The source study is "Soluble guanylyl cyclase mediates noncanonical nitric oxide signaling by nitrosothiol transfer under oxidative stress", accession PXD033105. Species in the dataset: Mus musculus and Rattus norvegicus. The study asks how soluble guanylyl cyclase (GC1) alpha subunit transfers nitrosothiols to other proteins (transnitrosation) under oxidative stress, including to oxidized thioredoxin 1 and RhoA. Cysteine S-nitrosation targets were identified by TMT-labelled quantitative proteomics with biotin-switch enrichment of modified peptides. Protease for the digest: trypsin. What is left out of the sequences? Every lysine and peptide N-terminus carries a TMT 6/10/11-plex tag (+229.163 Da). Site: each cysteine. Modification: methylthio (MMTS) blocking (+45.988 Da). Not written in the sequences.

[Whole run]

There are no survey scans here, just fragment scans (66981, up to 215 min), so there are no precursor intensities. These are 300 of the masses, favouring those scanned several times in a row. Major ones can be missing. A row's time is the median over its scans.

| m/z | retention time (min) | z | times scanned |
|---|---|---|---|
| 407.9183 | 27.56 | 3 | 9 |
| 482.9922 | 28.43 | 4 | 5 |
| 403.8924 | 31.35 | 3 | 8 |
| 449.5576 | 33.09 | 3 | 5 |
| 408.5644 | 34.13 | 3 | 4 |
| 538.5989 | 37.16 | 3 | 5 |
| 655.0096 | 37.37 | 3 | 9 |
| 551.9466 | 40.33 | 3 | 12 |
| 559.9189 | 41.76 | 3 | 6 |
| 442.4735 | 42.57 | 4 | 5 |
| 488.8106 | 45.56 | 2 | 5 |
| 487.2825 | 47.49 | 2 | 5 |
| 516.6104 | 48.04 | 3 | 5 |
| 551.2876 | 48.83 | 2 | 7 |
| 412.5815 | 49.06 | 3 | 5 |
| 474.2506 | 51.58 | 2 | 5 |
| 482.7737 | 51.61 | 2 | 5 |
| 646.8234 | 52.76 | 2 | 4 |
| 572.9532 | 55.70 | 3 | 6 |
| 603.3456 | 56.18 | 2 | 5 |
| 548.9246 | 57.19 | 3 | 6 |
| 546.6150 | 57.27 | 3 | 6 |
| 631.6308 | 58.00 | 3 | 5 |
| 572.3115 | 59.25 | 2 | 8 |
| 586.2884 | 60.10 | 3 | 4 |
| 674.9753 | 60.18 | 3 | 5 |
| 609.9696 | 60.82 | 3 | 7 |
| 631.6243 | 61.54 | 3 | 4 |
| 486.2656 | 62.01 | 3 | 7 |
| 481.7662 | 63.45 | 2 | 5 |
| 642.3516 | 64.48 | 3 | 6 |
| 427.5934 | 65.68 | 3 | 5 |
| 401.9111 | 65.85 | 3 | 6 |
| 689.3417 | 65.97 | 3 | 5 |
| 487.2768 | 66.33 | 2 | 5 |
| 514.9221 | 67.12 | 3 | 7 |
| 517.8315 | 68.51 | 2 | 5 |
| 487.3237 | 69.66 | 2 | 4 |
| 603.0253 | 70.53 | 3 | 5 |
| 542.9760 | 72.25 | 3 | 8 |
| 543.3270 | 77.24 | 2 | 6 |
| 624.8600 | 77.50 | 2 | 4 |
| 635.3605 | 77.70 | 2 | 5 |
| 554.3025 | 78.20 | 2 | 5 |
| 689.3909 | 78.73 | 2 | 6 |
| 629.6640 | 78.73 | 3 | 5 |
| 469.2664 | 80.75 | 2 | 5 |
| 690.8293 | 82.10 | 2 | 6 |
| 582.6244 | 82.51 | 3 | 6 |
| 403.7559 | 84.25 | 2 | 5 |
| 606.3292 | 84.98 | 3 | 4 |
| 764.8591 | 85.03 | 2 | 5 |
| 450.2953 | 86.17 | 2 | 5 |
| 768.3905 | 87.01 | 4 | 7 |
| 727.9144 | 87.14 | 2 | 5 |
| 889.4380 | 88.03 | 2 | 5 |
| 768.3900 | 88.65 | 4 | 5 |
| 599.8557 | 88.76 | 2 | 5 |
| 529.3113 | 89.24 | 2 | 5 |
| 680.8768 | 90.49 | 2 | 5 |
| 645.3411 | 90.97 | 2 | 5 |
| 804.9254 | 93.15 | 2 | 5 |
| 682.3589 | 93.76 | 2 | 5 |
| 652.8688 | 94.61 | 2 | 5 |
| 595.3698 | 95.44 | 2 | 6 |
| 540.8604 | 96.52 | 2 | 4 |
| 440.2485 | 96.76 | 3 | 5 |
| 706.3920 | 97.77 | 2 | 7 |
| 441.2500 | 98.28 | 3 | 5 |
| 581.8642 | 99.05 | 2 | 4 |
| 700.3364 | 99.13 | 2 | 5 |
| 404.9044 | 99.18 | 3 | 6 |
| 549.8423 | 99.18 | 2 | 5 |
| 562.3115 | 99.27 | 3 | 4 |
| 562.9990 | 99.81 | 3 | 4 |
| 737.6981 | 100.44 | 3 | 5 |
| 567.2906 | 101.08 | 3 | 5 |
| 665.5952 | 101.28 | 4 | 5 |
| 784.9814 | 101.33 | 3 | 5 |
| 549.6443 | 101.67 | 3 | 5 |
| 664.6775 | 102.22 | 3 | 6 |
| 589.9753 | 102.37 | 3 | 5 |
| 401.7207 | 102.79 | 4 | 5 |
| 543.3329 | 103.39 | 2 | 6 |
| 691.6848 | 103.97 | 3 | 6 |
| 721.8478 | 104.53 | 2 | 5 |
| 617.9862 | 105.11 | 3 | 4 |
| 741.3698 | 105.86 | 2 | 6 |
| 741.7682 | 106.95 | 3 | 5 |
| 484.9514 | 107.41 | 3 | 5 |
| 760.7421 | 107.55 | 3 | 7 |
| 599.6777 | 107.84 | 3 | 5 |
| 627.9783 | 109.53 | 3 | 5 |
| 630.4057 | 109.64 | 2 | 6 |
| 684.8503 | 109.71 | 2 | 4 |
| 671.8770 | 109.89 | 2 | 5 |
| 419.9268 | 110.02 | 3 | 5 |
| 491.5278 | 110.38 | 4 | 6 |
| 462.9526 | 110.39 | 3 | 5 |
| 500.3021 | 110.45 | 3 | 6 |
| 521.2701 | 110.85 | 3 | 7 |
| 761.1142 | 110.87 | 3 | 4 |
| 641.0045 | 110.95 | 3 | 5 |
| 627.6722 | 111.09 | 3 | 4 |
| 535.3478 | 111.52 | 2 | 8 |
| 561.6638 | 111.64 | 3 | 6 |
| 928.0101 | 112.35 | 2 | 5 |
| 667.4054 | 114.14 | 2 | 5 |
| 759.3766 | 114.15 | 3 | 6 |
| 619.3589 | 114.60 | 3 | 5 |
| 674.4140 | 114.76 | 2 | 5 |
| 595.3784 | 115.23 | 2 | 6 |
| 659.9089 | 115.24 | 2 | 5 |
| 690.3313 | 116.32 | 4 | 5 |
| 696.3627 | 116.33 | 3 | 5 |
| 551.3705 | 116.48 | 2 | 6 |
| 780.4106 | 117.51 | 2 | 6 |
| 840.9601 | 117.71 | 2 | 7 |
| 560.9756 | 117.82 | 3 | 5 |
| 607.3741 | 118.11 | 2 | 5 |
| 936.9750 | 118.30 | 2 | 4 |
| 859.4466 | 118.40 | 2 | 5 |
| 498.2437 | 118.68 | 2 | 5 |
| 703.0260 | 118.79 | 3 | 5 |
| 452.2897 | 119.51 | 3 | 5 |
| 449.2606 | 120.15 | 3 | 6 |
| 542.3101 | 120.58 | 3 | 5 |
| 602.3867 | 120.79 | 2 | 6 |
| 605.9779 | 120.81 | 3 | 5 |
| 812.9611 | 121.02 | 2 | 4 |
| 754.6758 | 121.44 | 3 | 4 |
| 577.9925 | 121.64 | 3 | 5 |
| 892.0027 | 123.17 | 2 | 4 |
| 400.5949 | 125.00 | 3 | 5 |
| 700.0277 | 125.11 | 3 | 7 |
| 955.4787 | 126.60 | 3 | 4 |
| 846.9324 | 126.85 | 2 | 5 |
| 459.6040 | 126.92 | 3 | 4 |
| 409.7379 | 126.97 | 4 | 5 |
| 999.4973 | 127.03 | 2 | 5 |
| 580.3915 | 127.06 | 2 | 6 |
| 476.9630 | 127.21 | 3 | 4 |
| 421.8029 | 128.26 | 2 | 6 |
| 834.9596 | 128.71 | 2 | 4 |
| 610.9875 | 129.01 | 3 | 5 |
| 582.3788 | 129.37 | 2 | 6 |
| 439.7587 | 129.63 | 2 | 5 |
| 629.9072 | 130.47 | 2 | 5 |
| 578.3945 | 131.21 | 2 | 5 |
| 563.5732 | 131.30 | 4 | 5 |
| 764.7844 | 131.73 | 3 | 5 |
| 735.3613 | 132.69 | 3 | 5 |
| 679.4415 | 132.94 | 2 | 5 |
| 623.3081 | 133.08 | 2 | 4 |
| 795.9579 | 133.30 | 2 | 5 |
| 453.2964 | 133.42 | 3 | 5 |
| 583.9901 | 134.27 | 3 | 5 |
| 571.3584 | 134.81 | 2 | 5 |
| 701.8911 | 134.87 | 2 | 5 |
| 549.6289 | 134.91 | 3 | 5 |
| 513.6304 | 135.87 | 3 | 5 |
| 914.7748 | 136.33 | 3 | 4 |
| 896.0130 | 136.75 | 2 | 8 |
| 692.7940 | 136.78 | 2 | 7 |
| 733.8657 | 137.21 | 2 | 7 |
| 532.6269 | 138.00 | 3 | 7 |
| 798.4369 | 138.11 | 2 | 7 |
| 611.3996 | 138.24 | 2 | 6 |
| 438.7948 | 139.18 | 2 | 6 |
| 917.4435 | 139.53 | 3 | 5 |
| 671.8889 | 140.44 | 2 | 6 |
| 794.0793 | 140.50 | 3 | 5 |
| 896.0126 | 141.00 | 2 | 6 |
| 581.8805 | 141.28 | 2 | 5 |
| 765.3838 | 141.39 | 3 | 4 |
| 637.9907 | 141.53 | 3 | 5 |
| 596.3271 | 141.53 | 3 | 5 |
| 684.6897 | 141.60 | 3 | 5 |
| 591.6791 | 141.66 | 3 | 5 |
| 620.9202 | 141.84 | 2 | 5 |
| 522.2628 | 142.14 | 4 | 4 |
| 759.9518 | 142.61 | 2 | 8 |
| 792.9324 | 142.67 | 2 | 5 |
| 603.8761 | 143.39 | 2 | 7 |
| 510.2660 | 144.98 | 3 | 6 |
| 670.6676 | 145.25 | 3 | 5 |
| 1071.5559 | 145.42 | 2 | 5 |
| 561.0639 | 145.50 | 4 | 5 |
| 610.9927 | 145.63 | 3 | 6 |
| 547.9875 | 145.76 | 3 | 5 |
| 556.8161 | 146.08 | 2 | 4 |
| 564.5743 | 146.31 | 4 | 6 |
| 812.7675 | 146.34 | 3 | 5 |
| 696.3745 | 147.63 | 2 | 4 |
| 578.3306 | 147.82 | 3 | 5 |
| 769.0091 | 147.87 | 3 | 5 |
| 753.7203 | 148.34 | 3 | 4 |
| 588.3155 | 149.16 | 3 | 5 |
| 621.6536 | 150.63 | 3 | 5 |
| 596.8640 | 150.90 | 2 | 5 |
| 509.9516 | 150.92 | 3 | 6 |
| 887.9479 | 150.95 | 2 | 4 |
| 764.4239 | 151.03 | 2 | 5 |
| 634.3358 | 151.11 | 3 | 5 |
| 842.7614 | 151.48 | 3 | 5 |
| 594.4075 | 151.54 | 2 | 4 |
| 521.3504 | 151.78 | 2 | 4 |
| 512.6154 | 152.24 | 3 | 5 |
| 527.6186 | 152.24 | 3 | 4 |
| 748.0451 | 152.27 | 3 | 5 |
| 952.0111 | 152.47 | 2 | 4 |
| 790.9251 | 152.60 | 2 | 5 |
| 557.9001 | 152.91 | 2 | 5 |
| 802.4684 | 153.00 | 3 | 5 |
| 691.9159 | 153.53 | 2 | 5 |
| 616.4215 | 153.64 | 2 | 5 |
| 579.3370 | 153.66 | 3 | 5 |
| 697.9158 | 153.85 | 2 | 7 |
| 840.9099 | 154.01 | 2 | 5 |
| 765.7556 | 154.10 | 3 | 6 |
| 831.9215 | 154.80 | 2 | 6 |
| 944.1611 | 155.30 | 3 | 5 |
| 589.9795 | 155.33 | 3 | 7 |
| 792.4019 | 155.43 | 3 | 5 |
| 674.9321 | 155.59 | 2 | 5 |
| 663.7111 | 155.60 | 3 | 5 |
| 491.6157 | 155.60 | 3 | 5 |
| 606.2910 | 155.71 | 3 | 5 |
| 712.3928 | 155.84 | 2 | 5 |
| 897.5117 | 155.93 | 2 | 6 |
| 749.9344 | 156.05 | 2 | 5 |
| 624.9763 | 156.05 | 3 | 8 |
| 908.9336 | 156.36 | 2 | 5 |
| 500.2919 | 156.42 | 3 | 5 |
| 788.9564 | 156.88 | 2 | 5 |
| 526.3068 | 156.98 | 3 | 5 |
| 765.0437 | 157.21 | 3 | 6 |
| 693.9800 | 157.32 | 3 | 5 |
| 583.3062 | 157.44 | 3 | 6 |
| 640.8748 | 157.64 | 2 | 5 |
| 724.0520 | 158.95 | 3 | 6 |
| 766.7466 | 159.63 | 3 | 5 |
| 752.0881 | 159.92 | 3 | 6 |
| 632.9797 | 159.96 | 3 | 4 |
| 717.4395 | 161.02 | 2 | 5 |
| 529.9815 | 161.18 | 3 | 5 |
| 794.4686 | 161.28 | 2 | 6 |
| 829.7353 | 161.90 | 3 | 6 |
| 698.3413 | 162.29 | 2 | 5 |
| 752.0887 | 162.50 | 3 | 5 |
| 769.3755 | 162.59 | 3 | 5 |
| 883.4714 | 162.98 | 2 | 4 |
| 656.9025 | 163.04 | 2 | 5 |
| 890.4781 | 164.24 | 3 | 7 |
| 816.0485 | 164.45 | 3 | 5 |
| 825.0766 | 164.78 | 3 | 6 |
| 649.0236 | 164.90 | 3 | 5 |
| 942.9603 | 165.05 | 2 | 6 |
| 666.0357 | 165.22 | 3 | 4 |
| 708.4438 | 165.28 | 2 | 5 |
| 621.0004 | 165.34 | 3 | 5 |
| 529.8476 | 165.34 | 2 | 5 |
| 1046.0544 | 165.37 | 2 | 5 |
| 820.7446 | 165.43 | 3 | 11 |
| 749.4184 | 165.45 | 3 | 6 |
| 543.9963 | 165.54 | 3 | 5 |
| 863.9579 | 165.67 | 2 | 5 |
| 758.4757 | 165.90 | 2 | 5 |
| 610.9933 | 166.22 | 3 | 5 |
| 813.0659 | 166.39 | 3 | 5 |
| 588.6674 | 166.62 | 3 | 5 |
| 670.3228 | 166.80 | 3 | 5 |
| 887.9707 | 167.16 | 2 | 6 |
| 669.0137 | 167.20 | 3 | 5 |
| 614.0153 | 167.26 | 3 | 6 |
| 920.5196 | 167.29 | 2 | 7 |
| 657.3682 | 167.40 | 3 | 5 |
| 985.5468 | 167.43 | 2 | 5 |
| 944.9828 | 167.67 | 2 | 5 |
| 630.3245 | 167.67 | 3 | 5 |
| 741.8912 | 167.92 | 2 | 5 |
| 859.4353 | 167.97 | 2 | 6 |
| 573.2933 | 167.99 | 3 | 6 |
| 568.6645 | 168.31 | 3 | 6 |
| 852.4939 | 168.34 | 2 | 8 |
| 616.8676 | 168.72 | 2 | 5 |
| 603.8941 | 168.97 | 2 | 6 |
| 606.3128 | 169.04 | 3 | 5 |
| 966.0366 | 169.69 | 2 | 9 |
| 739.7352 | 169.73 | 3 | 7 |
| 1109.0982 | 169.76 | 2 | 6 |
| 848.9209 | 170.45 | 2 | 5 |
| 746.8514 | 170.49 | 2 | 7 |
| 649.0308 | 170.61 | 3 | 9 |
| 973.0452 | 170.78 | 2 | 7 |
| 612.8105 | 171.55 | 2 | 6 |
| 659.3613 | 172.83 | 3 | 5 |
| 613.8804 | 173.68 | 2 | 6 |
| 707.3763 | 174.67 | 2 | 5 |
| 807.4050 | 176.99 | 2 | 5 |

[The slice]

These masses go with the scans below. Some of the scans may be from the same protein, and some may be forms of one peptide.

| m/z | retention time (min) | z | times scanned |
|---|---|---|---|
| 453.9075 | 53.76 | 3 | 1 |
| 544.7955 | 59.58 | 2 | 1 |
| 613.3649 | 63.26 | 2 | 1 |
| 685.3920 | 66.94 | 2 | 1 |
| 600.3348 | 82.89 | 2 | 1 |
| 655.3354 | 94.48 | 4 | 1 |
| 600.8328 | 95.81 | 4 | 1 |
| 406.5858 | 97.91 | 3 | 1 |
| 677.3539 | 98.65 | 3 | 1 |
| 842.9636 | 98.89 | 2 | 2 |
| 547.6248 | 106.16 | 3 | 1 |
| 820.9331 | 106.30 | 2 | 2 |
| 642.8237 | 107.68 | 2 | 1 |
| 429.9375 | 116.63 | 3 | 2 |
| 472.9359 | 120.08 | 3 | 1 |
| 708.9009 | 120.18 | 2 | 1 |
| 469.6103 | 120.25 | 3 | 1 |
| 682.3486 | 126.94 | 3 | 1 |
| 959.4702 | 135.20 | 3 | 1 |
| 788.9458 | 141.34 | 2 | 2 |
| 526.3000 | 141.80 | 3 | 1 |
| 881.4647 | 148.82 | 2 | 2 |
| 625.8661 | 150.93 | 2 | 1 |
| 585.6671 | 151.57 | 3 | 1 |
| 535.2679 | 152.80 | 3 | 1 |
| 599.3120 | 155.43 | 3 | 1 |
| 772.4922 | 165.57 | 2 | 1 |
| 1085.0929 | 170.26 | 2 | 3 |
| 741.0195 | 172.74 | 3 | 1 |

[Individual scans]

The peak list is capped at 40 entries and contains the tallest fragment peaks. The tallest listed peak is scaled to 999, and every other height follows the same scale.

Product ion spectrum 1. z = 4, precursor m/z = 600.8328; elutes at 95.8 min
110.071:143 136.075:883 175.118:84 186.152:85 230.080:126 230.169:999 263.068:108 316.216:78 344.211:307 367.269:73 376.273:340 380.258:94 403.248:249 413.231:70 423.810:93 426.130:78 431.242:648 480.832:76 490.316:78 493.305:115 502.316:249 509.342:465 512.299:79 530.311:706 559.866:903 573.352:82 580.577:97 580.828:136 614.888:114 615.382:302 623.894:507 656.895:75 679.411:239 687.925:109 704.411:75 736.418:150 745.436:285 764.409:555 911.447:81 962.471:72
Top candidate: NSVAYM(ox)DQQTGNLKK (confident, 99%)
Source protein: Collagen alpha-1(I) chain (Col1a1, P02454, Rattus norvegicus)
Assigned peaks: imm(Y) at 136.075; intact tag at 230.169; internal-M(ox)D at 263.068; a(1) at 316.216; b(1) at 344.211; y(2)²⁺ at 367.269; y(1) at 376.273; a(2) at 403.248; b(2)-H2O at 413.231; y(3)²⁺ at 423.810; internal-YM(ox)D at 426.130; b(2) at 431.242; y(4)²⁺ at 480.832; a(3) at 502.316; y(5)²⁺ at 509.342; b(3)-H2O at 512.299; b(3) at 530.311; y(6)²⁺ at 559.866; y(7)-H2O²⁺ at 614.888; y(7)-NH3²⁺ at 615.382; y(7)²⁺ at 623.894; y(8)-NH3²⁺ at 679.411; y(8)²⁺ at 687.925; a(5) at 736.418; y(9)²⁺ at 745.436; b(5) at 764.409; b(6) at 911.447; b(7)-CH4SO at 962.471

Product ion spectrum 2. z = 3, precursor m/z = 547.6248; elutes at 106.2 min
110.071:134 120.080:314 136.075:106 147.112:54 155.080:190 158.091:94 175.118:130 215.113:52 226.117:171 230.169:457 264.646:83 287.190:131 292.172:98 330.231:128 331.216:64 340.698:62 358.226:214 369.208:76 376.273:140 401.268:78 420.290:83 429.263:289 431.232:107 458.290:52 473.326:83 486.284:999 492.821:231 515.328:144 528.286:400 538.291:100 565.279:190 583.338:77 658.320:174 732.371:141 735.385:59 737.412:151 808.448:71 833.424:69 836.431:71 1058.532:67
Top candidate: GAAGPPGATGFPGAAGR (confident, 99%)
Source protein: Collagen alpha-1(I) chain (Col1a1, P02454, Rattus norvegicus)
Assigned peaks: imm(F) at 120.080; internal-GP at 155.080; y(1)-NH3 at 158.091; y(1) at 175.118; y(2)-NH3 at 215.113; internal-AGP at 226.117; intact tag at 230.169; y(6)²⁺ at 264.646; b(1) at 287.190; a(2) at 330.231; b(2) at 358.226; a(3) at 401.268; b(3) at 429.263; y(5) at 431.232; a(4) at 458.290; b(4) at 486.284; y(6) at 528.286; b(5) at 583.338; y(8) at 732.371; b(7) at 737.412; b(8) at 808.448; y(9) at 833.424; y(12) at 1058.532

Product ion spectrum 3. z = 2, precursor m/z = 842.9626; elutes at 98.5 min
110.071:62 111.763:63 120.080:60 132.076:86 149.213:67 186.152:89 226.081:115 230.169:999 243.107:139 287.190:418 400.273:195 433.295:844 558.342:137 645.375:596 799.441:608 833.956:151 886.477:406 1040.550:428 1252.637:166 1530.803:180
Top candidate: GLTGSPGSPGPDGK (confident, 99%)
Source protein: Collagen alpha-1(I) chain (Col1a1, P02454, Rattus norvegicus)
Assigned peaks: intact tag at 230.169; b(1) at 287.190; b(2) at 400.273; y(2) at 433.295; b(4) at 558.342; b(5) at 645.375; b(7) at 799.441; precursor-H2O²⁺ at 833.956; b(8) at 886.477; b(10) at 1040.550; b(12) at 1252.637

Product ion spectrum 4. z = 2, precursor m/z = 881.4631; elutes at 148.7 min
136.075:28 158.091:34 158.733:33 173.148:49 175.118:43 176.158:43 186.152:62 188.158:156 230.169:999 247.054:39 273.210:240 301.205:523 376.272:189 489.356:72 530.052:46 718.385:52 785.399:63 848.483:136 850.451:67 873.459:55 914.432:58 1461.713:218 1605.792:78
Top candidate: APSGNEEPCLLK (fairly confident, 90%)
Source protein: Filamin-C (Flnc, D3ZHA0, Rattus norvegicus)
Assigned peaks: intact tag at 230.169; internal-PC at 247.054; a(1) at 273.210; b(1) at 301.205; y(1) at 376.272; y(2) at 489.356; b(6) at 785.399; y(5) at 848.483; b(7) at 914.432; y(11) at 1461.713

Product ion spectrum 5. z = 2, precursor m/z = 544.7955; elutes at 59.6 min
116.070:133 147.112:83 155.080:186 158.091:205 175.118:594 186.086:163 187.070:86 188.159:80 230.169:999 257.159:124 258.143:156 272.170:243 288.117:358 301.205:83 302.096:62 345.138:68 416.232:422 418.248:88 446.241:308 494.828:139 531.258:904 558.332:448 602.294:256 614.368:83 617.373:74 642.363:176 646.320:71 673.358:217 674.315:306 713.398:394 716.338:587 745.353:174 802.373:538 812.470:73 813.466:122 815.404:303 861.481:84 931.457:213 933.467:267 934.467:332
Top candidate: ADDANVVR (confident, 99%)
Source protein: Collagen alpha-1(I) chain (Col1a1, P02454, Rattus norvegicus)
Assigned peaks: y(1)-NH3 at 158.091; y(1) at 175.118; internal-AN at 186.086; internal-DA at 187.070; intact tag at 230.169; y(2)-NH3 at 257.159; b(1) at 301.205; internal-DDA at 302.096; b(2) at 416.232; b(3) at 531.258; y(5) at 558.332; b(4) at 602.294; y(6) at 673.358; b(5) at 716.338; b(6) at 815.404

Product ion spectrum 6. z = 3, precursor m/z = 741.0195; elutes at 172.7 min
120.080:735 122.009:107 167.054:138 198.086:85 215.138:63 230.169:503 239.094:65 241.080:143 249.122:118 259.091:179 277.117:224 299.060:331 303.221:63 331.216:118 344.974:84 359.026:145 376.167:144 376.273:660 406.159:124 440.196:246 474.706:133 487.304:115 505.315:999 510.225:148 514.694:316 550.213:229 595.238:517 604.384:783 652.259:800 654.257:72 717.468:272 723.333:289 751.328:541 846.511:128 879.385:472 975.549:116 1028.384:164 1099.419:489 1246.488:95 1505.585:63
Top candidate: TCDGVQCAFEELVEK (fairly confident, 90%)
Source protein: Ras-related protein Rab-18 (Rab18, Q5EB77, Rattus norvegicus)
Assigned peaks: imm(F) at 120.080; intact tag at 230.169; internal-EE-H2O at 241.080; internal-FE-CO at 249.122; internal-EE at 259.091; internal-FE at 277.117; a(1) at 303.221; b(1) at 331.216; y(1) at 376.273; internal-FEE at 406.159; y(2)-H2O at 487.304; y(2) at 505.315; b(3) at 595.238; y(3) at 604.384; b(4) at 652.259; y(4) at 717.468; a(5) at 723.333; b(5) at 751.328; y(5) at 846.511; b(6) at 879.385; y(6) at 975.549; b(7) at 1028.384; b(8) at 1099.419; b(9) at 1246.488

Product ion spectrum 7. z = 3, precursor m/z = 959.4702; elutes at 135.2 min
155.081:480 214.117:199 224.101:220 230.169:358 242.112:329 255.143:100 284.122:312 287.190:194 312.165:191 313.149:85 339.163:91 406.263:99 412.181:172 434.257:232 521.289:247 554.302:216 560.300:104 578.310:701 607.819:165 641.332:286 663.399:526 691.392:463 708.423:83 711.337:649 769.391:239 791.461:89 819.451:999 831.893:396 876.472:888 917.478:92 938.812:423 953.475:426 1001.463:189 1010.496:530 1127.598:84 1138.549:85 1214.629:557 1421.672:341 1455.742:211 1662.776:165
Top candidate: GFSGLQGPPGSPGSPGEQGPSGASGPAGPR (confident, 99%)
Source protein: Collagen alpha-1(I) chain (Col1a1, P02454, Rattus norvegicus)
Assigned peaks: internal-GP at 155.081; internal-PGS-H2O at 224.101; intact tag at 230.169; internal-PGS at 242.112; y(2)-NH3 at 255.143; internal-PGE at 284.122; b(1) at 287.190; y(3)-NH3 at 312.165; internal-PSGA at 313.149; internal-PPGS at 339.163; a(2) at 406.263; internal-PGEQ at 412.181; b(2) at 434.257; b(3) at 521.289; y(6) at 554.302; b(4)-H2O at 560.300; b(4) at 578.310; y(7) at 641.332; a(5) at 663.399; b(5) at 691.392; y(16)²⁺ at 711.337; y(9) at 769.391; a(6) at 791.461; b(6) at 819.451; y(19)²⁺ at 831.893; b(7) at 876.472; y(11) at 953.475; y(12) at 1010.496; b(10) at 1127.598; y(13) at 1138.549; b(11) at 1214.629; y(16) at 1421.672; b(14) at 1455.742; y(19) at 1662.776

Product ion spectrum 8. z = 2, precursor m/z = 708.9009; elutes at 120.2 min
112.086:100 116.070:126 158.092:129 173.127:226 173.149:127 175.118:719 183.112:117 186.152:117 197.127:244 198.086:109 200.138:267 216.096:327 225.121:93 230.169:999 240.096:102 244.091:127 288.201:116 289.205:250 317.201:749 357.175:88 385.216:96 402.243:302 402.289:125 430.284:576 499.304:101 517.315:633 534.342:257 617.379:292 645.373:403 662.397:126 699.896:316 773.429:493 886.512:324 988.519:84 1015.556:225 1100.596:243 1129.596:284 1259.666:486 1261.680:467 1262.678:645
Top candidate: SLSQQIENIR (confident, 99%)
Source protein: Collagen alpha-1(I) chain (Col1a1, P02454, Rattus norvegicus)
Assigned peaks: imm(R-NH3) at 112.086; y(1)-NH3 at 158.092; y(1) at 175.118; internal-SQ-H2O at 198.086; internal-SQ at 216.096; intact tag at 230.169; internal-EN at 244.091; y(2) at 288.201; a(1) at 289.205; b(1) at 317.201; internal-IEN at 357.175; y(3)-NH3 at 385.216; y(3) at 402.243; a(2) at 402.289; b(2) at 430.284; b(3)-H2O at 499.304; b(3) at 517.315; a(4) at 617.379; b(4) at 645.373; precursor-H2O²⁺ at 699.896; b(5) at 773.429; b(6) at 886.512; b(7) at 1015.556; y(9) at 1100.596; b(8) at 1129.596

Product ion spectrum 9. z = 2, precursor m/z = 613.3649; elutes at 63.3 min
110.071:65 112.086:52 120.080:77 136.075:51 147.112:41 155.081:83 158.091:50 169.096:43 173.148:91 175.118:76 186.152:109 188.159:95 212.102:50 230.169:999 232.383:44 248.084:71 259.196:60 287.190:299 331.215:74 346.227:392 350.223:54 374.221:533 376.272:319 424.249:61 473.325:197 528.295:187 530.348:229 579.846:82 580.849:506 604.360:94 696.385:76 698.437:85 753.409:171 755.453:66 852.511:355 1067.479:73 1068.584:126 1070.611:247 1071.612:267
Top candidate: GSPGPAGPK (confident, 99%)
Source protein: Collagen alpha-1(I) chain (Col1a1, P02454, Rattus norvegicus)
Assigned peaks: internal-PG at 155.081; internal-PA at 169.096; intact tag at 230.169; a(1) at 259.196; b(1) at 287.190; a(2) at 346.227; b(2) at 374.221; y(1) at 376.272; y(2) at 473.325; b(4) at 528.295; y(3) at 530.348; precursor-H2O²⁺ at 604.360; b(6) at 696.385; y(5) at 698.437; b(7) at 753.409; y(6) at 755.453; y(7) at 852.511

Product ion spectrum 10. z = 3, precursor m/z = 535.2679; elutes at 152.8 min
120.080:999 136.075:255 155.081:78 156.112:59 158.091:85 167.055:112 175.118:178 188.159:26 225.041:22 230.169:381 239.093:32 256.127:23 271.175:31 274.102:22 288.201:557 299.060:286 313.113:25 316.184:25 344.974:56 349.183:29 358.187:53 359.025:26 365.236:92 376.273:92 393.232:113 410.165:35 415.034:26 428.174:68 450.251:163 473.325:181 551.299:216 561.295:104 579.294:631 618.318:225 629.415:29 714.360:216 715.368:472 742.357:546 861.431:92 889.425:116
Top candidate: YGEYFPGTGDLR (confident, 99%)
Source protein: Histone deacetylase 1 (Hdac1, Q4QQW4, Rattus norvegicus) (or a close relative)
Assigned peaks: imm(F) at 120.080; imm(Y) at 136.075; internal-PG at 155.081; y(1)-NH3 at 158.091; y(1) at 175.118; intact tag at 230.169; internal-PGT at 256.127; y(2)-NH3 at 271.175; internal-TGD at 274.102; y(2) at 288.201; y(7)-H2O²⁺ at 349.183; y(7)²⁺ at 358.187; a(1) at 365.236; b(1) at 393.232; internal-PGTGD at 428.174; b(2) at 450.251; a(3) at 551.299; y(5) at 561.295; b(3) at 579.294; y(6) at 618.318; a(4) at 714.360; y(7) at 715.368; b(4) at 742.357; a(5) at 861.431; b(5) at 889.425

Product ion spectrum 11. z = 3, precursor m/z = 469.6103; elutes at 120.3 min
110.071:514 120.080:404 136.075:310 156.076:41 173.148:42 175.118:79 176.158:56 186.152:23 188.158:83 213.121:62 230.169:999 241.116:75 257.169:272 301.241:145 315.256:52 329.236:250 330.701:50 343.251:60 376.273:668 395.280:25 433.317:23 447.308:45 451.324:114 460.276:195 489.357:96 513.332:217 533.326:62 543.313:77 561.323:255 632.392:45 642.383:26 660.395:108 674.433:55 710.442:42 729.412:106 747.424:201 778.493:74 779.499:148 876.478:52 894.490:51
Top candidate: VMTVSFHK (confident, 99%)
Source protein: Histone deacetylase 1 (Hdac1, Q4QQW4, Rattus norvegicus) (or a close relative)
Assigned peaks: imm(H) at 110.071; imm(F) at 120.080; intact tag at 230.169; y(2)²⁺ at 257.169; a(1) at 301.241; b(1) at 329.236; y(3)²⁺ at 330.701; y(1) at 376.273; b(2) at 460.276; y(2) at 513.332; a(3) at 533.326; b(3)-H2O at 543.313; b(3) at 561.323; a(4) at 632.392; b(4)-H2O at 642.383; b(4) at 660.395; b(5)-H2O at 729.412; b(5) at 747.424; b(6)-H2O at 876.478; b(6) at 894.490

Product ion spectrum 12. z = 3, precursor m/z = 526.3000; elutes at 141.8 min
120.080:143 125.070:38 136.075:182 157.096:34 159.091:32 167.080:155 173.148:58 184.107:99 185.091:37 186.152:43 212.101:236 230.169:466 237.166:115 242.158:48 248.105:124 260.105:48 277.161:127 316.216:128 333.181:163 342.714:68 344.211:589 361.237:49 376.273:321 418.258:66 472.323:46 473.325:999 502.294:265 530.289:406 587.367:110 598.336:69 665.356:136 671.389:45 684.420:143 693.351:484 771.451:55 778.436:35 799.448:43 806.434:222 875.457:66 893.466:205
Top candidate: NWYISPNPK (confident, 99%)
Source protein: Collagen alpha-1(I) chain (Col1a1, P02454, Rattus norvegicus)
Assigned peaks: imm(Y) at 136.075; internal-SP-CO at 157.096; imm(W) at 159.091; internal-SP-H2O at 167.080; internal-PN-CO at 184.107; internal-SP at 185.091; internal-PN at 212.101; intact tag at 230.169; y(2)²⁺ at 237.166; a(1) at 316.216; y(4)²⁺ at 342.714; b(1) at 344.211; y(1) at 376.273; y(2) at 473.325; a(2) at 502.294; b(2) at 530.289; y(3) at 587.367; a(3) at 665.356; y(4) at 684.420; b(3) at 693.351; y(5) at 771.451; a(4) at 778.436; b(4) at 806.434; b(5)-H2O at 875.457; b(5) at 893.466

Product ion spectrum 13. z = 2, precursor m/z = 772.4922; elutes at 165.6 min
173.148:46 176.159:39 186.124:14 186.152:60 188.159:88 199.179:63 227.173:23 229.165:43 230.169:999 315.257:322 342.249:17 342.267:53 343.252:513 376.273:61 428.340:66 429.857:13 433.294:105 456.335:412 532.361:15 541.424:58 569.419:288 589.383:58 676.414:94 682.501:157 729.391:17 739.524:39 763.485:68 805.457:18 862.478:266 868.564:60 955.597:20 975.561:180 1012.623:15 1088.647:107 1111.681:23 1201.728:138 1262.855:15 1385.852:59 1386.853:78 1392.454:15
Top candidate: ILIIGESGVGK (confident, 99%)
Source protein: Ras-related protein Rab-18 (Rab18, Q5EB77, Rattus norvegicus)
Assigned peaks: internal-LI-CO at 199.179; internal-LI at 227.173; intact tag at 230.169; a(1) at 315.257; b(1) at 343.252; y(1) at 376.273; a(2) at 428.340; y(2) at 433.294; b(2) at 456.335; y(3) at 532.361; a(3) at 541.424; b(3) at 569.419; y(4) at 589.383; y(5) at 676.414; b(4) at 682.501; b(5) at 739.524; precursor-H2O²⁺ at 763.485; y(6) at 805.457; y(7) at 862.478; b(6) at 868.564; b(7) at 955.597; y(8) at 975.561; b(8) at 1012.623; y(9) at 1088.647; b(9) at 1111.681; y(10) at 1201.728

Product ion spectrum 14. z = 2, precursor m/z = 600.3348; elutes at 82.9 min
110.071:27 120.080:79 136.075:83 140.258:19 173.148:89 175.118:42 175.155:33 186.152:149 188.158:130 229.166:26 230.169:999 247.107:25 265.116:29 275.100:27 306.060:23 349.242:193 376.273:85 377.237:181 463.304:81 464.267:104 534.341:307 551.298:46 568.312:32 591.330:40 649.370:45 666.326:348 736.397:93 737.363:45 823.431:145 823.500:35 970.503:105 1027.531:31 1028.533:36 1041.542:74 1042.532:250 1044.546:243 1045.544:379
Top candidate: FSSDASK (confident, 99%)
Source protein: Filamin-C (Flnc, D3ZHA0, Rattus norvegicus)
Assigned peaks: imm(F) at 120.080; intact tag at 230.169; a(1) at 349.242; y(1) at 376.273; b(1) at 377.237; y(2) at 463.304; b(2) at 464.267; y(3) at 534.341; b(3) at 551.298; precursor-H2O²⁺ at 591.330; y(4) at 649.370; b(4) at 666.326; y(5) at 736.397; b(5) at 737.363; y(6) at 823.431

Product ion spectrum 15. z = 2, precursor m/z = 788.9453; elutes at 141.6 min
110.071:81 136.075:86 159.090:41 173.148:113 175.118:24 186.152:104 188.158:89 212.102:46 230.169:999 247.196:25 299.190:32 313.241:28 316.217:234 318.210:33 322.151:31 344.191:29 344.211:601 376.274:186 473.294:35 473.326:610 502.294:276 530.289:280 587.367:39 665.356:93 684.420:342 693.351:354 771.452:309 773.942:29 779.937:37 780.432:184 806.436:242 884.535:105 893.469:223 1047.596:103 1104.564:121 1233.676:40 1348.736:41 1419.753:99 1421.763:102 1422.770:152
Same neutral mass as scan 12, at another charge and at about the same time. Recurring here: scan 12's b(3), b(4), b(5), y(1), y(2), y(3), y(4) and y(5).
Top candidate: NWYISPNPK (confident, 99%)
Source protein: Collagen alpha-1(I) chain (Col1a1, P02454, Rattus norvegicus)
Assigned peaks: imm(Y) at 136.075; imm(W) at 159.090; internal-PN at 212.102; intact tag at 230.169; a(1) at 316.217; b(1) at 344.211; y(1) at 376.274; y(2) at 473.326; a(2) at 502.294; b(2) at 530.289; y(3) at 587.367; a(3) at 665.356; y(4) at 684.420; b(3) at 693.351; y(5) at 771.452; precursor-H2O²⁺ at 779.937; precursor-NH3²⁺ at 780.432; b(4) at 806.436; y(6) at 884.535; b(5) at 893.469; y(7) at 1047.596; b(7) at 1104.564; y(8) at 1233.676

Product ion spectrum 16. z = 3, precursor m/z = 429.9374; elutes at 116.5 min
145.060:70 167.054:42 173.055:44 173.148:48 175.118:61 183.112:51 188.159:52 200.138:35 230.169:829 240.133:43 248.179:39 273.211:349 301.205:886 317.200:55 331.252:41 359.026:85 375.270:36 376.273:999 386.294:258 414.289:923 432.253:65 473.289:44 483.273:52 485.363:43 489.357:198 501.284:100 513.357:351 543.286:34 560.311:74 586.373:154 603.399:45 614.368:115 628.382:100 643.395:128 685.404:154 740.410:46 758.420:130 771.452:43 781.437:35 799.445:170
Top candidate: AIVDGNLK (confident, 99%)
Source protein: Filamin-C (Flnc, D3ZHA0, Rattus norvegicus) (or a close relative)
Assigned peaks: internal-DG-CO at 145.060; internal-DG at 173.055; intact tag at 230.169; a(1) at 273.211; b(1) at 301.205; y(1) at 376.273; a(2) at 386.294; b(2) at 414.289; a(3) at 485.363; y(2) at 489.357; b(3) at 513.357; y(3)-NH3 at 586.373; y(3) at 603.399; b(4) at 628.382; y(4)-NH3 at 643.395; b(5) at 685.404; y(5)-NH3 at 758.420; a(6) at 771.452; b(6)-H2O at 781.437; b(6) at 799.445

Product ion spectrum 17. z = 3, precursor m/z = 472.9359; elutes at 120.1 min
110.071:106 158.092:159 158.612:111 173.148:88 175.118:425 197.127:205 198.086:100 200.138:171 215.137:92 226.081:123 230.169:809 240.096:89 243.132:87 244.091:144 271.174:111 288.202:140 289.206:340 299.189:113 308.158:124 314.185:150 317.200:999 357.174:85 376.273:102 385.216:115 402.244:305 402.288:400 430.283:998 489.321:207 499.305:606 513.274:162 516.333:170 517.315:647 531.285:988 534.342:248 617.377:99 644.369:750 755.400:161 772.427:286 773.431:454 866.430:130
Same neutral mass as scan 8, in a different charge state and at about the same time. Recurring here: that scan's b(1), b(2), b(3), b(5), y(1), y(2) and y(3).
Top candidate: SLSQQIENIR (confident, 99%)
Source protein: Collagen alpha-1(I) chain (Col1a1, P02454, Rattus norvegicus)
Assigned peaks: y(1)-NH3 at 158.092; y(1) at 175.118; internal-IE-CO at 215.137; internal-EN-H2O at 226.081; intact tag at 230.169; internal-IE at 243.132; internal-EN at 244.091; y(2)-NH3 at 271.174; y(2) at 288.202; a(1) at 289.206; b(1) at 317.200; internal-IEN at 357.174; y(3)-NH3 at 385.216; y(3) at 402.244; a(2) at 402.288; b(2) at 430.283; a(3) at 489.321; b(3)-H2O at 499.305; y(4)-H2O at 513.274; b(3) at 517.315; y(4) at 531.285; y(5) at 644.369; y(6)-NH3 at 755.400; y(6) at 772.427; b(5) at 773.431

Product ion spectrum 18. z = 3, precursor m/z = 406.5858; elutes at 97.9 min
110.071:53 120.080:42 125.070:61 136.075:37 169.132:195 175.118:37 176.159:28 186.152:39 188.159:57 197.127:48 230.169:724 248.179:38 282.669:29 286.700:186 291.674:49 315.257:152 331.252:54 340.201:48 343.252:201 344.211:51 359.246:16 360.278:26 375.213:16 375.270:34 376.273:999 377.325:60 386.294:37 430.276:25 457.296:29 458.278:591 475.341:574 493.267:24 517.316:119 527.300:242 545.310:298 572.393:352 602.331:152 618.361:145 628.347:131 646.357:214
Top candidate: IDSTPVK (confident, 99%)
Source protein: Ras-related protein Rab-1B (Rab1b, Q9D1G1, Mus musculus)
Assigned peaks: internal-PV-CO at 169.132; internal-PV at 197.127; intact tag at 230.169; y(3)²⁺ at 286.700; a(1) at 315.257; b(1) at 343.252; y(1)-NH3 at 359.246; y(1) at 376.273; b(2) at 458.278; y(2) at 475.341; a(3) at 517.316; b(3)-H2O at 527.300; b(3) at 545.310; y(3) at 572.393; a(4) at 618.361; b(4)-H2O at 628.347; b(4) at 646.357

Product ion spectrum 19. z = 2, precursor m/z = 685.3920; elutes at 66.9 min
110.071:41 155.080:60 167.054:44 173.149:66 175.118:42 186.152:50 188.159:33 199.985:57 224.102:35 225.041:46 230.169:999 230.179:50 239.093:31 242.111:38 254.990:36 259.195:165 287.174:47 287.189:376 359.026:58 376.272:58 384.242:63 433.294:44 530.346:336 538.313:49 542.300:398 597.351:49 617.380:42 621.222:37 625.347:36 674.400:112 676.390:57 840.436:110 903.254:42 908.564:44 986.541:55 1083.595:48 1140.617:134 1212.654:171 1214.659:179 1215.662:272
Top candidate: GPPGSAGSPGK (confident, 99%)
Source protein: Collagen alpha-1(I) chain (Col1a1, P02454, Rattus norvegicus)
Assigned peaks: internal-PG at 155.080; internal-PGS-H2O at 224.102; intact tag at 230.169; internal-PGS at 242.111; a(1) at 259.195; b(1) at 287.189; y(1) at 376.272; b(2) at 384.242; y(2) at 433.294; y(3) at 530.346; b(4) at 538.313; y(10)²⁺ at 542.300; a(5) at 597.351; y(4) at 617.380; b(5) at 625.347; y(5) at 674.400; precursor-H2O²⁺ at 676.390; b(8) at 840.436; y(9) at 986.541; y(10) at 1083.595

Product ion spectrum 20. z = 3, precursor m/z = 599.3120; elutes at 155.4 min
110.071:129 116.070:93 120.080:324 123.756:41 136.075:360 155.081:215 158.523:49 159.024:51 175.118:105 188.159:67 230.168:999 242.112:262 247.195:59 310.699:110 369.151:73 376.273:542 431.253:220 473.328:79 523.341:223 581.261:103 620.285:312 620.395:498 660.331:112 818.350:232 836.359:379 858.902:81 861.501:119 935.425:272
Top candidate: W(diox)GDESVPGSPFK (fairly confident, 85%); or other (doubtful, 15%)
Source protein: Filamin-C (Flnc, D3ZHA0, Rattus norvegicus)
Assigned peaks: imm(F) at 120.080; internal-PG at 155.081; intact tag at 230.168; internal-PGS at 242.112; y(3)²⁺ at 310.699; y(1) at 376.273; y(6)²⁺ at 431.253; y(2) at 523.341; b(3) at 620.285; y(3) at 620.395; b(5)-H2O at 818.350; b(5) at 836.359; y(6) at 861.501; b(6) at 935.425

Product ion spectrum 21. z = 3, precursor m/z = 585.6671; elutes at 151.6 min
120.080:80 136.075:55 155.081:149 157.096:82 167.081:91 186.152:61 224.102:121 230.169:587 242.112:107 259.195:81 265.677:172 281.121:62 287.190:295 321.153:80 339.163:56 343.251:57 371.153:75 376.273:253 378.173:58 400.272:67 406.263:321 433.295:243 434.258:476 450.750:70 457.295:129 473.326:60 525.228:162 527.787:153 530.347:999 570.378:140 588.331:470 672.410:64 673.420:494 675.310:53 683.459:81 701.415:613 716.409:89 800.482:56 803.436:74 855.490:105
Top candidate: GFPGLPGPSGEPGK (fairly confident, 90%)
Source protein: Collagen alpha-1(I) chain (Col1a1, P02454, Rattus norvegicus) (or a close relative)
Assigned peaks: imm(F) at 120.080; internal-PG at 155.081; internal-GPS-H2O at 224.102; intact tag at 230.169; internal-GPS at 242.112; a(1) at 259.195; y(3)²⁺ at 265.677; b(1) at 287.190; internal-PGPS at 339.163; internal-PSGE at 371.153; y(1) at 376.273; a(2) at 406.263; y(2) at 433.295; b(2) at 434.258; y(7)²⁺ at 450.750; internal-PGPSGE at 525.228; y(9)²⁺ at 527.787; y(3) at 530.347; b(4) at 588.331; a(5) at 673.420; b(5) at 701.415; y(5) at 716.409; y(6) at 803.436; b(7) at 855.490

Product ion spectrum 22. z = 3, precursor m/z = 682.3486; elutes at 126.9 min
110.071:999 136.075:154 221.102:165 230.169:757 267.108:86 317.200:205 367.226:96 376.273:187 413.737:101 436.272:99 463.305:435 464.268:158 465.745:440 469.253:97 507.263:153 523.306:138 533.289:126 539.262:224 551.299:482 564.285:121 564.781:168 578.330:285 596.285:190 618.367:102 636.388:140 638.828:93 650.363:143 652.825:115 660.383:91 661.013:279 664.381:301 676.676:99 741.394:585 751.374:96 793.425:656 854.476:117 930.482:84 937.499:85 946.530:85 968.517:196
Top candidate: SFSLEHM(ox)NIYDSK (confident, 99%)
Source protein: Ectonucleotide pyrophosphatase/phosphodiesterase family member 5 (Enpp5, P84039, Rattus norvegicus)
Assigned peaks: imm(H) at 110.071; imm(Y) at 136.075; intact tag at 230.169; internal-EH at 267.108; b(1) at 317.200; y(1) at 376.273; a(2) at 436.272; y(2) at 463.305; b(2) at 464.268; b(6)²⁺ at 465.745; a(3) at 523.306; b(3)-H2O at 533.289; b(7)²⁺ at 539.262; b(3) at 551.299; y(3) at 578.330; b(8)²⁺ at 596.285; a(4) at 636.388; b(9)²⁺ at 652.825; precursor-CH4SO³⁺ at 661.013; b(4) at 664.381; precursor-NH3³⁺ at 676.676; y(4) at 741.394; b(5) at 793.425; y(5) at 854.476; b(6) at 930.482; y(6) at 968.517

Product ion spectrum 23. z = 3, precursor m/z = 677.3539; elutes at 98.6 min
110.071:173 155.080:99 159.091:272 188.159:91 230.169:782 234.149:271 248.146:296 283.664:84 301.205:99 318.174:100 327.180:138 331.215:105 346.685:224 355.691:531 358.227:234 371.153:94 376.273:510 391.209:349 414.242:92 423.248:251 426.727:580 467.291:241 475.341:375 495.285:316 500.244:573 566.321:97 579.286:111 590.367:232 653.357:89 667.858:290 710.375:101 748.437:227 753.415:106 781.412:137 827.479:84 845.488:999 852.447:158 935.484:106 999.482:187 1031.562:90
Top candidate: AGHASGAAM(ox)WPGTDVK (confident, 99%)
Source protein: Ectonucleotide pyrophosphatase/phosphodiesterase family member 5 (Enpp5, P84039, Rattus norvegicus)
Assigned peaks: imm(H) at 110.071; internal-PG at 155.080; imm(W) at 159.091; intact tag at 230.169; b(3)²⁺ at 248.146; b(4)²⁺ at 283.664; b(1) at 301.205; b(5)-H2O²⁺ at 318.174; b(5)²⁺ at 327.180; b(6)-H2O²⁺ at 346.685; b(6)²⁺ at 355.691; b(2) at 358.227; internal-PGTD at 371.153; y(1) at 376.273; b(7)²⁺ at 391.209; y(6)-H2O²⁺ at 414.242; y(6)²⁺ at 423.248; b(8)²⁺ at 426.727; a(3) at 467.291; y(2) at 475.341; b(3) at 495.285; b(9)²⁺ at 500.244; b(4) at 566.321; y(3) at 590.367; b(5) at 653.357; b(6) at 710.375; y(5) at 748.437; a(7) at 753.415; b(7) at 781.412; y(6)-H2O at 827.479; y(6) at 845.488; b(8) at 852.447; b(9)-CH4SO at 935.484; b(9) at 999.482; y(7) at 1031.562

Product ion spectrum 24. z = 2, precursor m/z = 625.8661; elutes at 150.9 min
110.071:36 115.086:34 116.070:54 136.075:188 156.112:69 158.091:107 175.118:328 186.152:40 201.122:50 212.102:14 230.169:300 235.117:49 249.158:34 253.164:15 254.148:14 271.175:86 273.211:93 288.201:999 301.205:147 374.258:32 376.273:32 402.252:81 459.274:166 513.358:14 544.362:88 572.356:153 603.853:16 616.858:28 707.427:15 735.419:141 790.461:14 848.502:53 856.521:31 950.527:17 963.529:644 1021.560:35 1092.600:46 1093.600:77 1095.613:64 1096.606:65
Top candidate: ATGLYLDLR (confident, 99%)
Source protein: EGF domain-specific O-linked N-acetylglucosamine transferase (Eogt, Q5NDL0, Rattus norvegicus)
Assigned peaks: imm(Y) at 136.075; y(1)-NH3 at 158.091; y(1) at 175.118; intact tag at 230.169; y(2)-NH3 at 271.175; a(1) at 273.211; y(2) at 288.201; b(1) at 301.205; a(2) at 374.258; b(2) at 402.252; b(3) at 459.274; a(4) at 544.362; b(4) at 572.356; precursor-H2O²⁺ at 616.858; a(5) at 707.427; b(5) at 735.419; b(6) at 848.502; y(8) at 950.527; b(7) at 963.529

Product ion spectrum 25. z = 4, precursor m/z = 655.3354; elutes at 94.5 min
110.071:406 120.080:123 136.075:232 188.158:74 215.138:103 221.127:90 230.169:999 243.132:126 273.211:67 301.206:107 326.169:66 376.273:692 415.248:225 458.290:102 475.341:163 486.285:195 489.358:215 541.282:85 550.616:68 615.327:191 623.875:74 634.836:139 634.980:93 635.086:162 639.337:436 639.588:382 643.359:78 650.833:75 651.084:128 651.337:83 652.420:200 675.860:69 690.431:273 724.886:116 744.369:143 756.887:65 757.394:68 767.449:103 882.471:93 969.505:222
Top candidate: ANAEEM(ox)TKYHSDDYIK (confident, 99%)
Source protein: Histone deacetylase 1 (Hdac1, Q4QQW4, Rattus norvegicus)
Assigned peaks: imm(H) at 110.071; imm(Y) at 136.075; intact tag at 230.169; a(1) at 273.211; b(1) at 301.206; y(1) at 376.273; b(2) at 415.248; a(3) at 458.290; b(3) at 486.285; y(2) at 489.358; b(10)³⁺ at 550.616; b(4) at 615.327; precursor-CH4SO⁴⁺ at 639.337; precursor-CH4SO⁴⁺ isotope at 639.588; precursor-H2O⁴⁺ at 650.833; precursor-NH3⁴⁺ at 651.084; precursor-NH3⁴⁺ isotope at 651.337; y(3) at 652.420; b(5) at 744.369; b(9)²⁺ at 756.887; b(9)²⁺ isotope at 757.394; y(4) at 767.449; y(5) at 882.471; y(6) at 969.505

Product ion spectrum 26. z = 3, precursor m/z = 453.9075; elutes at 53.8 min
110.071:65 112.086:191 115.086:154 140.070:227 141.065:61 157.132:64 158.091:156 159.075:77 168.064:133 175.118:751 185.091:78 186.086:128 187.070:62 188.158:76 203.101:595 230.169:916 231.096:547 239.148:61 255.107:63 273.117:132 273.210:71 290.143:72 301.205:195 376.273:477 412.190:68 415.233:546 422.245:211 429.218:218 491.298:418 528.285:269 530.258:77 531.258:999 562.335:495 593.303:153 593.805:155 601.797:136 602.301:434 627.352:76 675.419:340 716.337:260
Relative to scan 5, the neutral mass is about 271.12 Da heavier. The peaks in common include scan 5's b(1), b(3), b(5) and y(1).
Top candidate: ADDANVVRDR (confident, 99%)
Source protein: Collagen alpha-1(I) chain (Col1a1, P02454, Rattus norvegicus)
Assigned peaks: imm(R-NH3) at 112.086; y(1)-NH3 at 158.091; internal-DA-CO at 159.075; y(1) at 175.118; internal-AN at 186.086; internal-DA at 187.070; intact tag at 230.169; y(2)-NH3 at 273.117; a(1) at 273.210; y(2) at 290.143; b(1) at 301.205; y(7)²⁺ at 415.233; y(3)-NH3 at 429.218; y(4)-NH3 at 528.285; y(9)²⁺ at 530.258; b(3) at 531.258; b(9)²⁺ at 593.303; b(9)²⁺ isotope at 593.805; y(5)-NH3 at 627.352; b(5) at 716.337

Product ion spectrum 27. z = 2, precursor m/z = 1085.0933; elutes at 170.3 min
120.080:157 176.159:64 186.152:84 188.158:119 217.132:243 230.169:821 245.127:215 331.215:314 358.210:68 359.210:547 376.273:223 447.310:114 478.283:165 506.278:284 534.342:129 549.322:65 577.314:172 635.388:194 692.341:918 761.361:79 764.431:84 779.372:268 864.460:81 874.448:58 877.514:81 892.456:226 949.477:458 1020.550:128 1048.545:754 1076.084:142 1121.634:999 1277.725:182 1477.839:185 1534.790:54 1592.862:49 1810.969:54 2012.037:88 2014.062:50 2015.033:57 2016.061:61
Top candidate: EFADSLGVPFLETSAK (confident, 99%)
Source protein: Ras-related protein Rab-1B (Rab1b, Q9D1G1, Mus musculus)
Assigned peaks: imm(F) at 120.080; internal-PF-CO at 217.132; intact tag at 230.169; internal-PF at 245.127; a(1) at 331.215; internal-PFL at 358.210; b(1) at 359.210; y(1) at 376.273; y(2) at 447.310; a(2) at 478.283; b(2) at 506.278; y(3) at 534.342; a(3) at 549.322; b(3) at 577.314; y(4) at 635.388; b(4) at 692.341; b(5)-H2O at 761.361; y(5) at 764.431; b(5) at 779.372; a(6) at 864.460; b(6)-H2O at 874.448; y(6) at 877.514; b(6) at 892.456; b(7) at 949.477; a(8) at 1020.550; b(8) at 1048.545; precursor-H2O²⁺ at 1076.084; y(8) at 1121.634; y(10) at 1277.725; y(12) at 1477.839; b(12) at 1534.790; y(13) at 1592.862; y(15) at 1810.969

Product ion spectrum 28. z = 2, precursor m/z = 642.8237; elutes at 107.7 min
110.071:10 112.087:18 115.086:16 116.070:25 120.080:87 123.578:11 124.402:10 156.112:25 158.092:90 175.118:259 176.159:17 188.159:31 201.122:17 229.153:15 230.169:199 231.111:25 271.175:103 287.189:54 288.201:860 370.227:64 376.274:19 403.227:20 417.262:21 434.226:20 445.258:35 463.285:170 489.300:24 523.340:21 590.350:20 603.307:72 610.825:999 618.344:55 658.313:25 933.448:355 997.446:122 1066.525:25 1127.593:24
Top candidate: GM(ox)FTAEDLR (confident, 99%)
Source protein: V-type proton ATPase subunit F (Atp6v1f, P50408, Rattus norvegicus)
Assigned peaks: imm(R-NH3) at 112.087; imm(F) at 120.080; y(1)-NH3 at 158.092; y(1) at 175.118; intact tag at 230.169; y(2)-NH3 at 271.175; b(1) at 287.189; y(2) at 288.201; b(2)-CH4SO at 370.227; y(3) at 403.227; b(2) at 434.226; y(5) at 603.307; precursor-CH4SO²⁺ at 610.825; b(4)-CH4SO at 618.344; b(7)-CH4SO at 933.448; b(7) at 997.446

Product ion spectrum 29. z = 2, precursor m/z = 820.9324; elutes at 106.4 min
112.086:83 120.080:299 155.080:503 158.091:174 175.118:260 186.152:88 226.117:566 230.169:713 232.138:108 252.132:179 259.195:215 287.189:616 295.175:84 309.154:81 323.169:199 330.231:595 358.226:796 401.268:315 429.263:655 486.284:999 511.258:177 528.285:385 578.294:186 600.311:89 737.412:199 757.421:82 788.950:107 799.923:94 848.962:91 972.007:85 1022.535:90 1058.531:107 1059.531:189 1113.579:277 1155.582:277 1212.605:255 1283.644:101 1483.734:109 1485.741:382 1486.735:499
Same neutral mass as scan 2, at another charge and at about the same time. Recurring here: scan 2's b(1), b(2), b(3), b(4), b(7), y(1), y(6) and y(12).
Top candidate: GAAGPPGATGFPGAAGR (confident, 99%)
Source protein: Collagen alpha-1(I) chain (Col1a1, P02454, Rattus norvegicus)
Assigned peaks: imm(R-NH3) at 112.086; imm(F) at 120.080; internal-GP at 155.080; y(1)-NH3 at 158.091; y(1) at 175.118; internal-AGP at 226.117; intact tag at 230.169; y(2) at 232.138; internal-GPP at 252.132; a(1) at 259.195; b(1) at 287.189; internal-GPPG at 309.154; internal-AGPP at 323.169; a(2) at 330.231; b(2) at 358.226; a(3) at 401.268; b(3) at 429.263; b(4) at 486.284; y(6)-NH3 at 511.258; y(6) at 528.285; y(13)²⁺ at 578.294; b(7) at 737.412; y(12) at 1058.531; b(11) at 1113.579; y(13) at 1155.582; y(14) at 1212.605; y(15) at 1283.644

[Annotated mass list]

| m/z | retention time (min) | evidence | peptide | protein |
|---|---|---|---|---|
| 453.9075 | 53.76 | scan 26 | ADDANVVRDR | Col1a1 |
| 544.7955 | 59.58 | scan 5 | ADDANVVR | Col1a1 |
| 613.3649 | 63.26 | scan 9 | GSPGPAGPK | Col1a1 |
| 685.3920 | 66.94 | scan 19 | GPPGSAGSPGK | Col1a1 |
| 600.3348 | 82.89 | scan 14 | FSSDASK | Flnc |
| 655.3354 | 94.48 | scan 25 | ANAEEM(ox)TKYHSDDYIK | Hdac1 |
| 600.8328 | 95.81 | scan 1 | NSVAYM(ox)DQQTGNLKK | Col1a1 |
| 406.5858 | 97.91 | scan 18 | IDSTPVK | Rab1b |
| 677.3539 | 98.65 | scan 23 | AGHASGAAM(ox)WPGTDVK | Enpp5 |
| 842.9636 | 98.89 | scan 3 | GLTGSPGSPGPDGK | Col1a1 |
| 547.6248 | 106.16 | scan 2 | GAAGPPGATGFPGAAGR | Col1a1 |
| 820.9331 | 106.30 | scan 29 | GAAGPPGATGFPGAAGR | Col1a1 |
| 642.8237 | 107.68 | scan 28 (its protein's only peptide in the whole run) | GM(ox)FTAEDLR | Atp6v1f (rests on one peptide) |
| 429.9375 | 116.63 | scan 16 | AIVDGNLK | Flnc (or a close relative) |
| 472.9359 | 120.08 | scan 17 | SLSQQIENIR | Col1a1 |
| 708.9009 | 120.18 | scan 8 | SLSQQIENIR | Col1a1 |
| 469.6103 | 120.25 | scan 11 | VMTVSFHK | Hdac1 (or a close relative) |
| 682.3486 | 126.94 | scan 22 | SFSLEHM(ox)NIYDSK | Enpp5 |
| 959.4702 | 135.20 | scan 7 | GFSGLQGPPGSPGSPGEQGPSGASGPAGPR | Col1a1 |
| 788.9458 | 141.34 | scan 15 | NWYISPNPK | Col1a1 |
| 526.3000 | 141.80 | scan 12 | NWYISPNPK | Col1a1 |
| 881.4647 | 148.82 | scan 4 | APSGNEEPCLLK | Flnc |
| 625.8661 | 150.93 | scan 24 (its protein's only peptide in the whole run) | ATGLYLDLR | Eogt (rests on one peptide) |
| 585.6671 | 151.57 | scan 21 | GFPGLPGPSGEPGK | Col1a1 (or a close relative) |
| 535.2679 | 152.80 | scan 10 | YGEYFPGTGDLR | Hdac1 (or a close relative) |
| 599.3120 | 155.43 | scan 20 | W(diox)GDESVPGSPFK | Flnc |
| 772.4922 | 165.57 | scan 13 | ILIIGESGVGK | Rab18 |
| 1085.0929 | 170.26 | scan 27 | EFADSLGVPFLETSAK | Rab1b |
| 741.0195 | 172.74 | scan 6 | TCDGVQCAFEELVEK | Rab18 |

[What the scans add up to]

- Scans 1, 2, 3, 5, 7, 8, 9, 12, 15, 17, 19, 21, 26 and 29: 11 peptides of Collagen alpha-1(I) chain (Col1a1, P02454, Rattus norvegicus). These scans cover residues 501-509, 528-541, 855-871, 960-973, 1101-1141, 1207-1216, 1226-1235, 1300-1308 and 1361-1375 of its 1453 residues. 1 of the peptides could also come from a close relative.
- Scans 4, 14, 16 and 20: 4 peptides of Filamin-C (Flnc, D3ZHA0, Rattus norvegicus). These scans cover residues 122-129, 1984-1995, 2632-2638 and 2711-2722 of its 2726 residues. 1 of the peptides could also come from a close relative.
- Scans 6 and 13: 2 peptides of Ras-related protein Rab-18 (Rab18, Q5EB77, Rattus norvegicus). These scans cover residues 11-21 and 154-168 of its 206 residues.
- Scans 10, 11 and 25: 3 peptides of Histone deacetylase 1 (Hdac1, Q4QQW4, Rattus norvegicus). These scans cover residues 59-74 and 193-212 of its 482 residues. 2 of the peptides could also come from a close relative.
- Scans 18 and 27: 2 peptides of Ras-related protein Rab-1B (Rab1b, Q9D1G1, Mus musculus). These scans cover residues 138-153 and 188-194 of its 201 residues.
- Scans 22 and 23: 2 peptides of Ectonucleotide pyrophosphatase/phosphodiesterase family member 5 (Enpp5, P84039, Rattus norvegicus). These scans cover residues 103-115 and 130-145 of its 477 residues.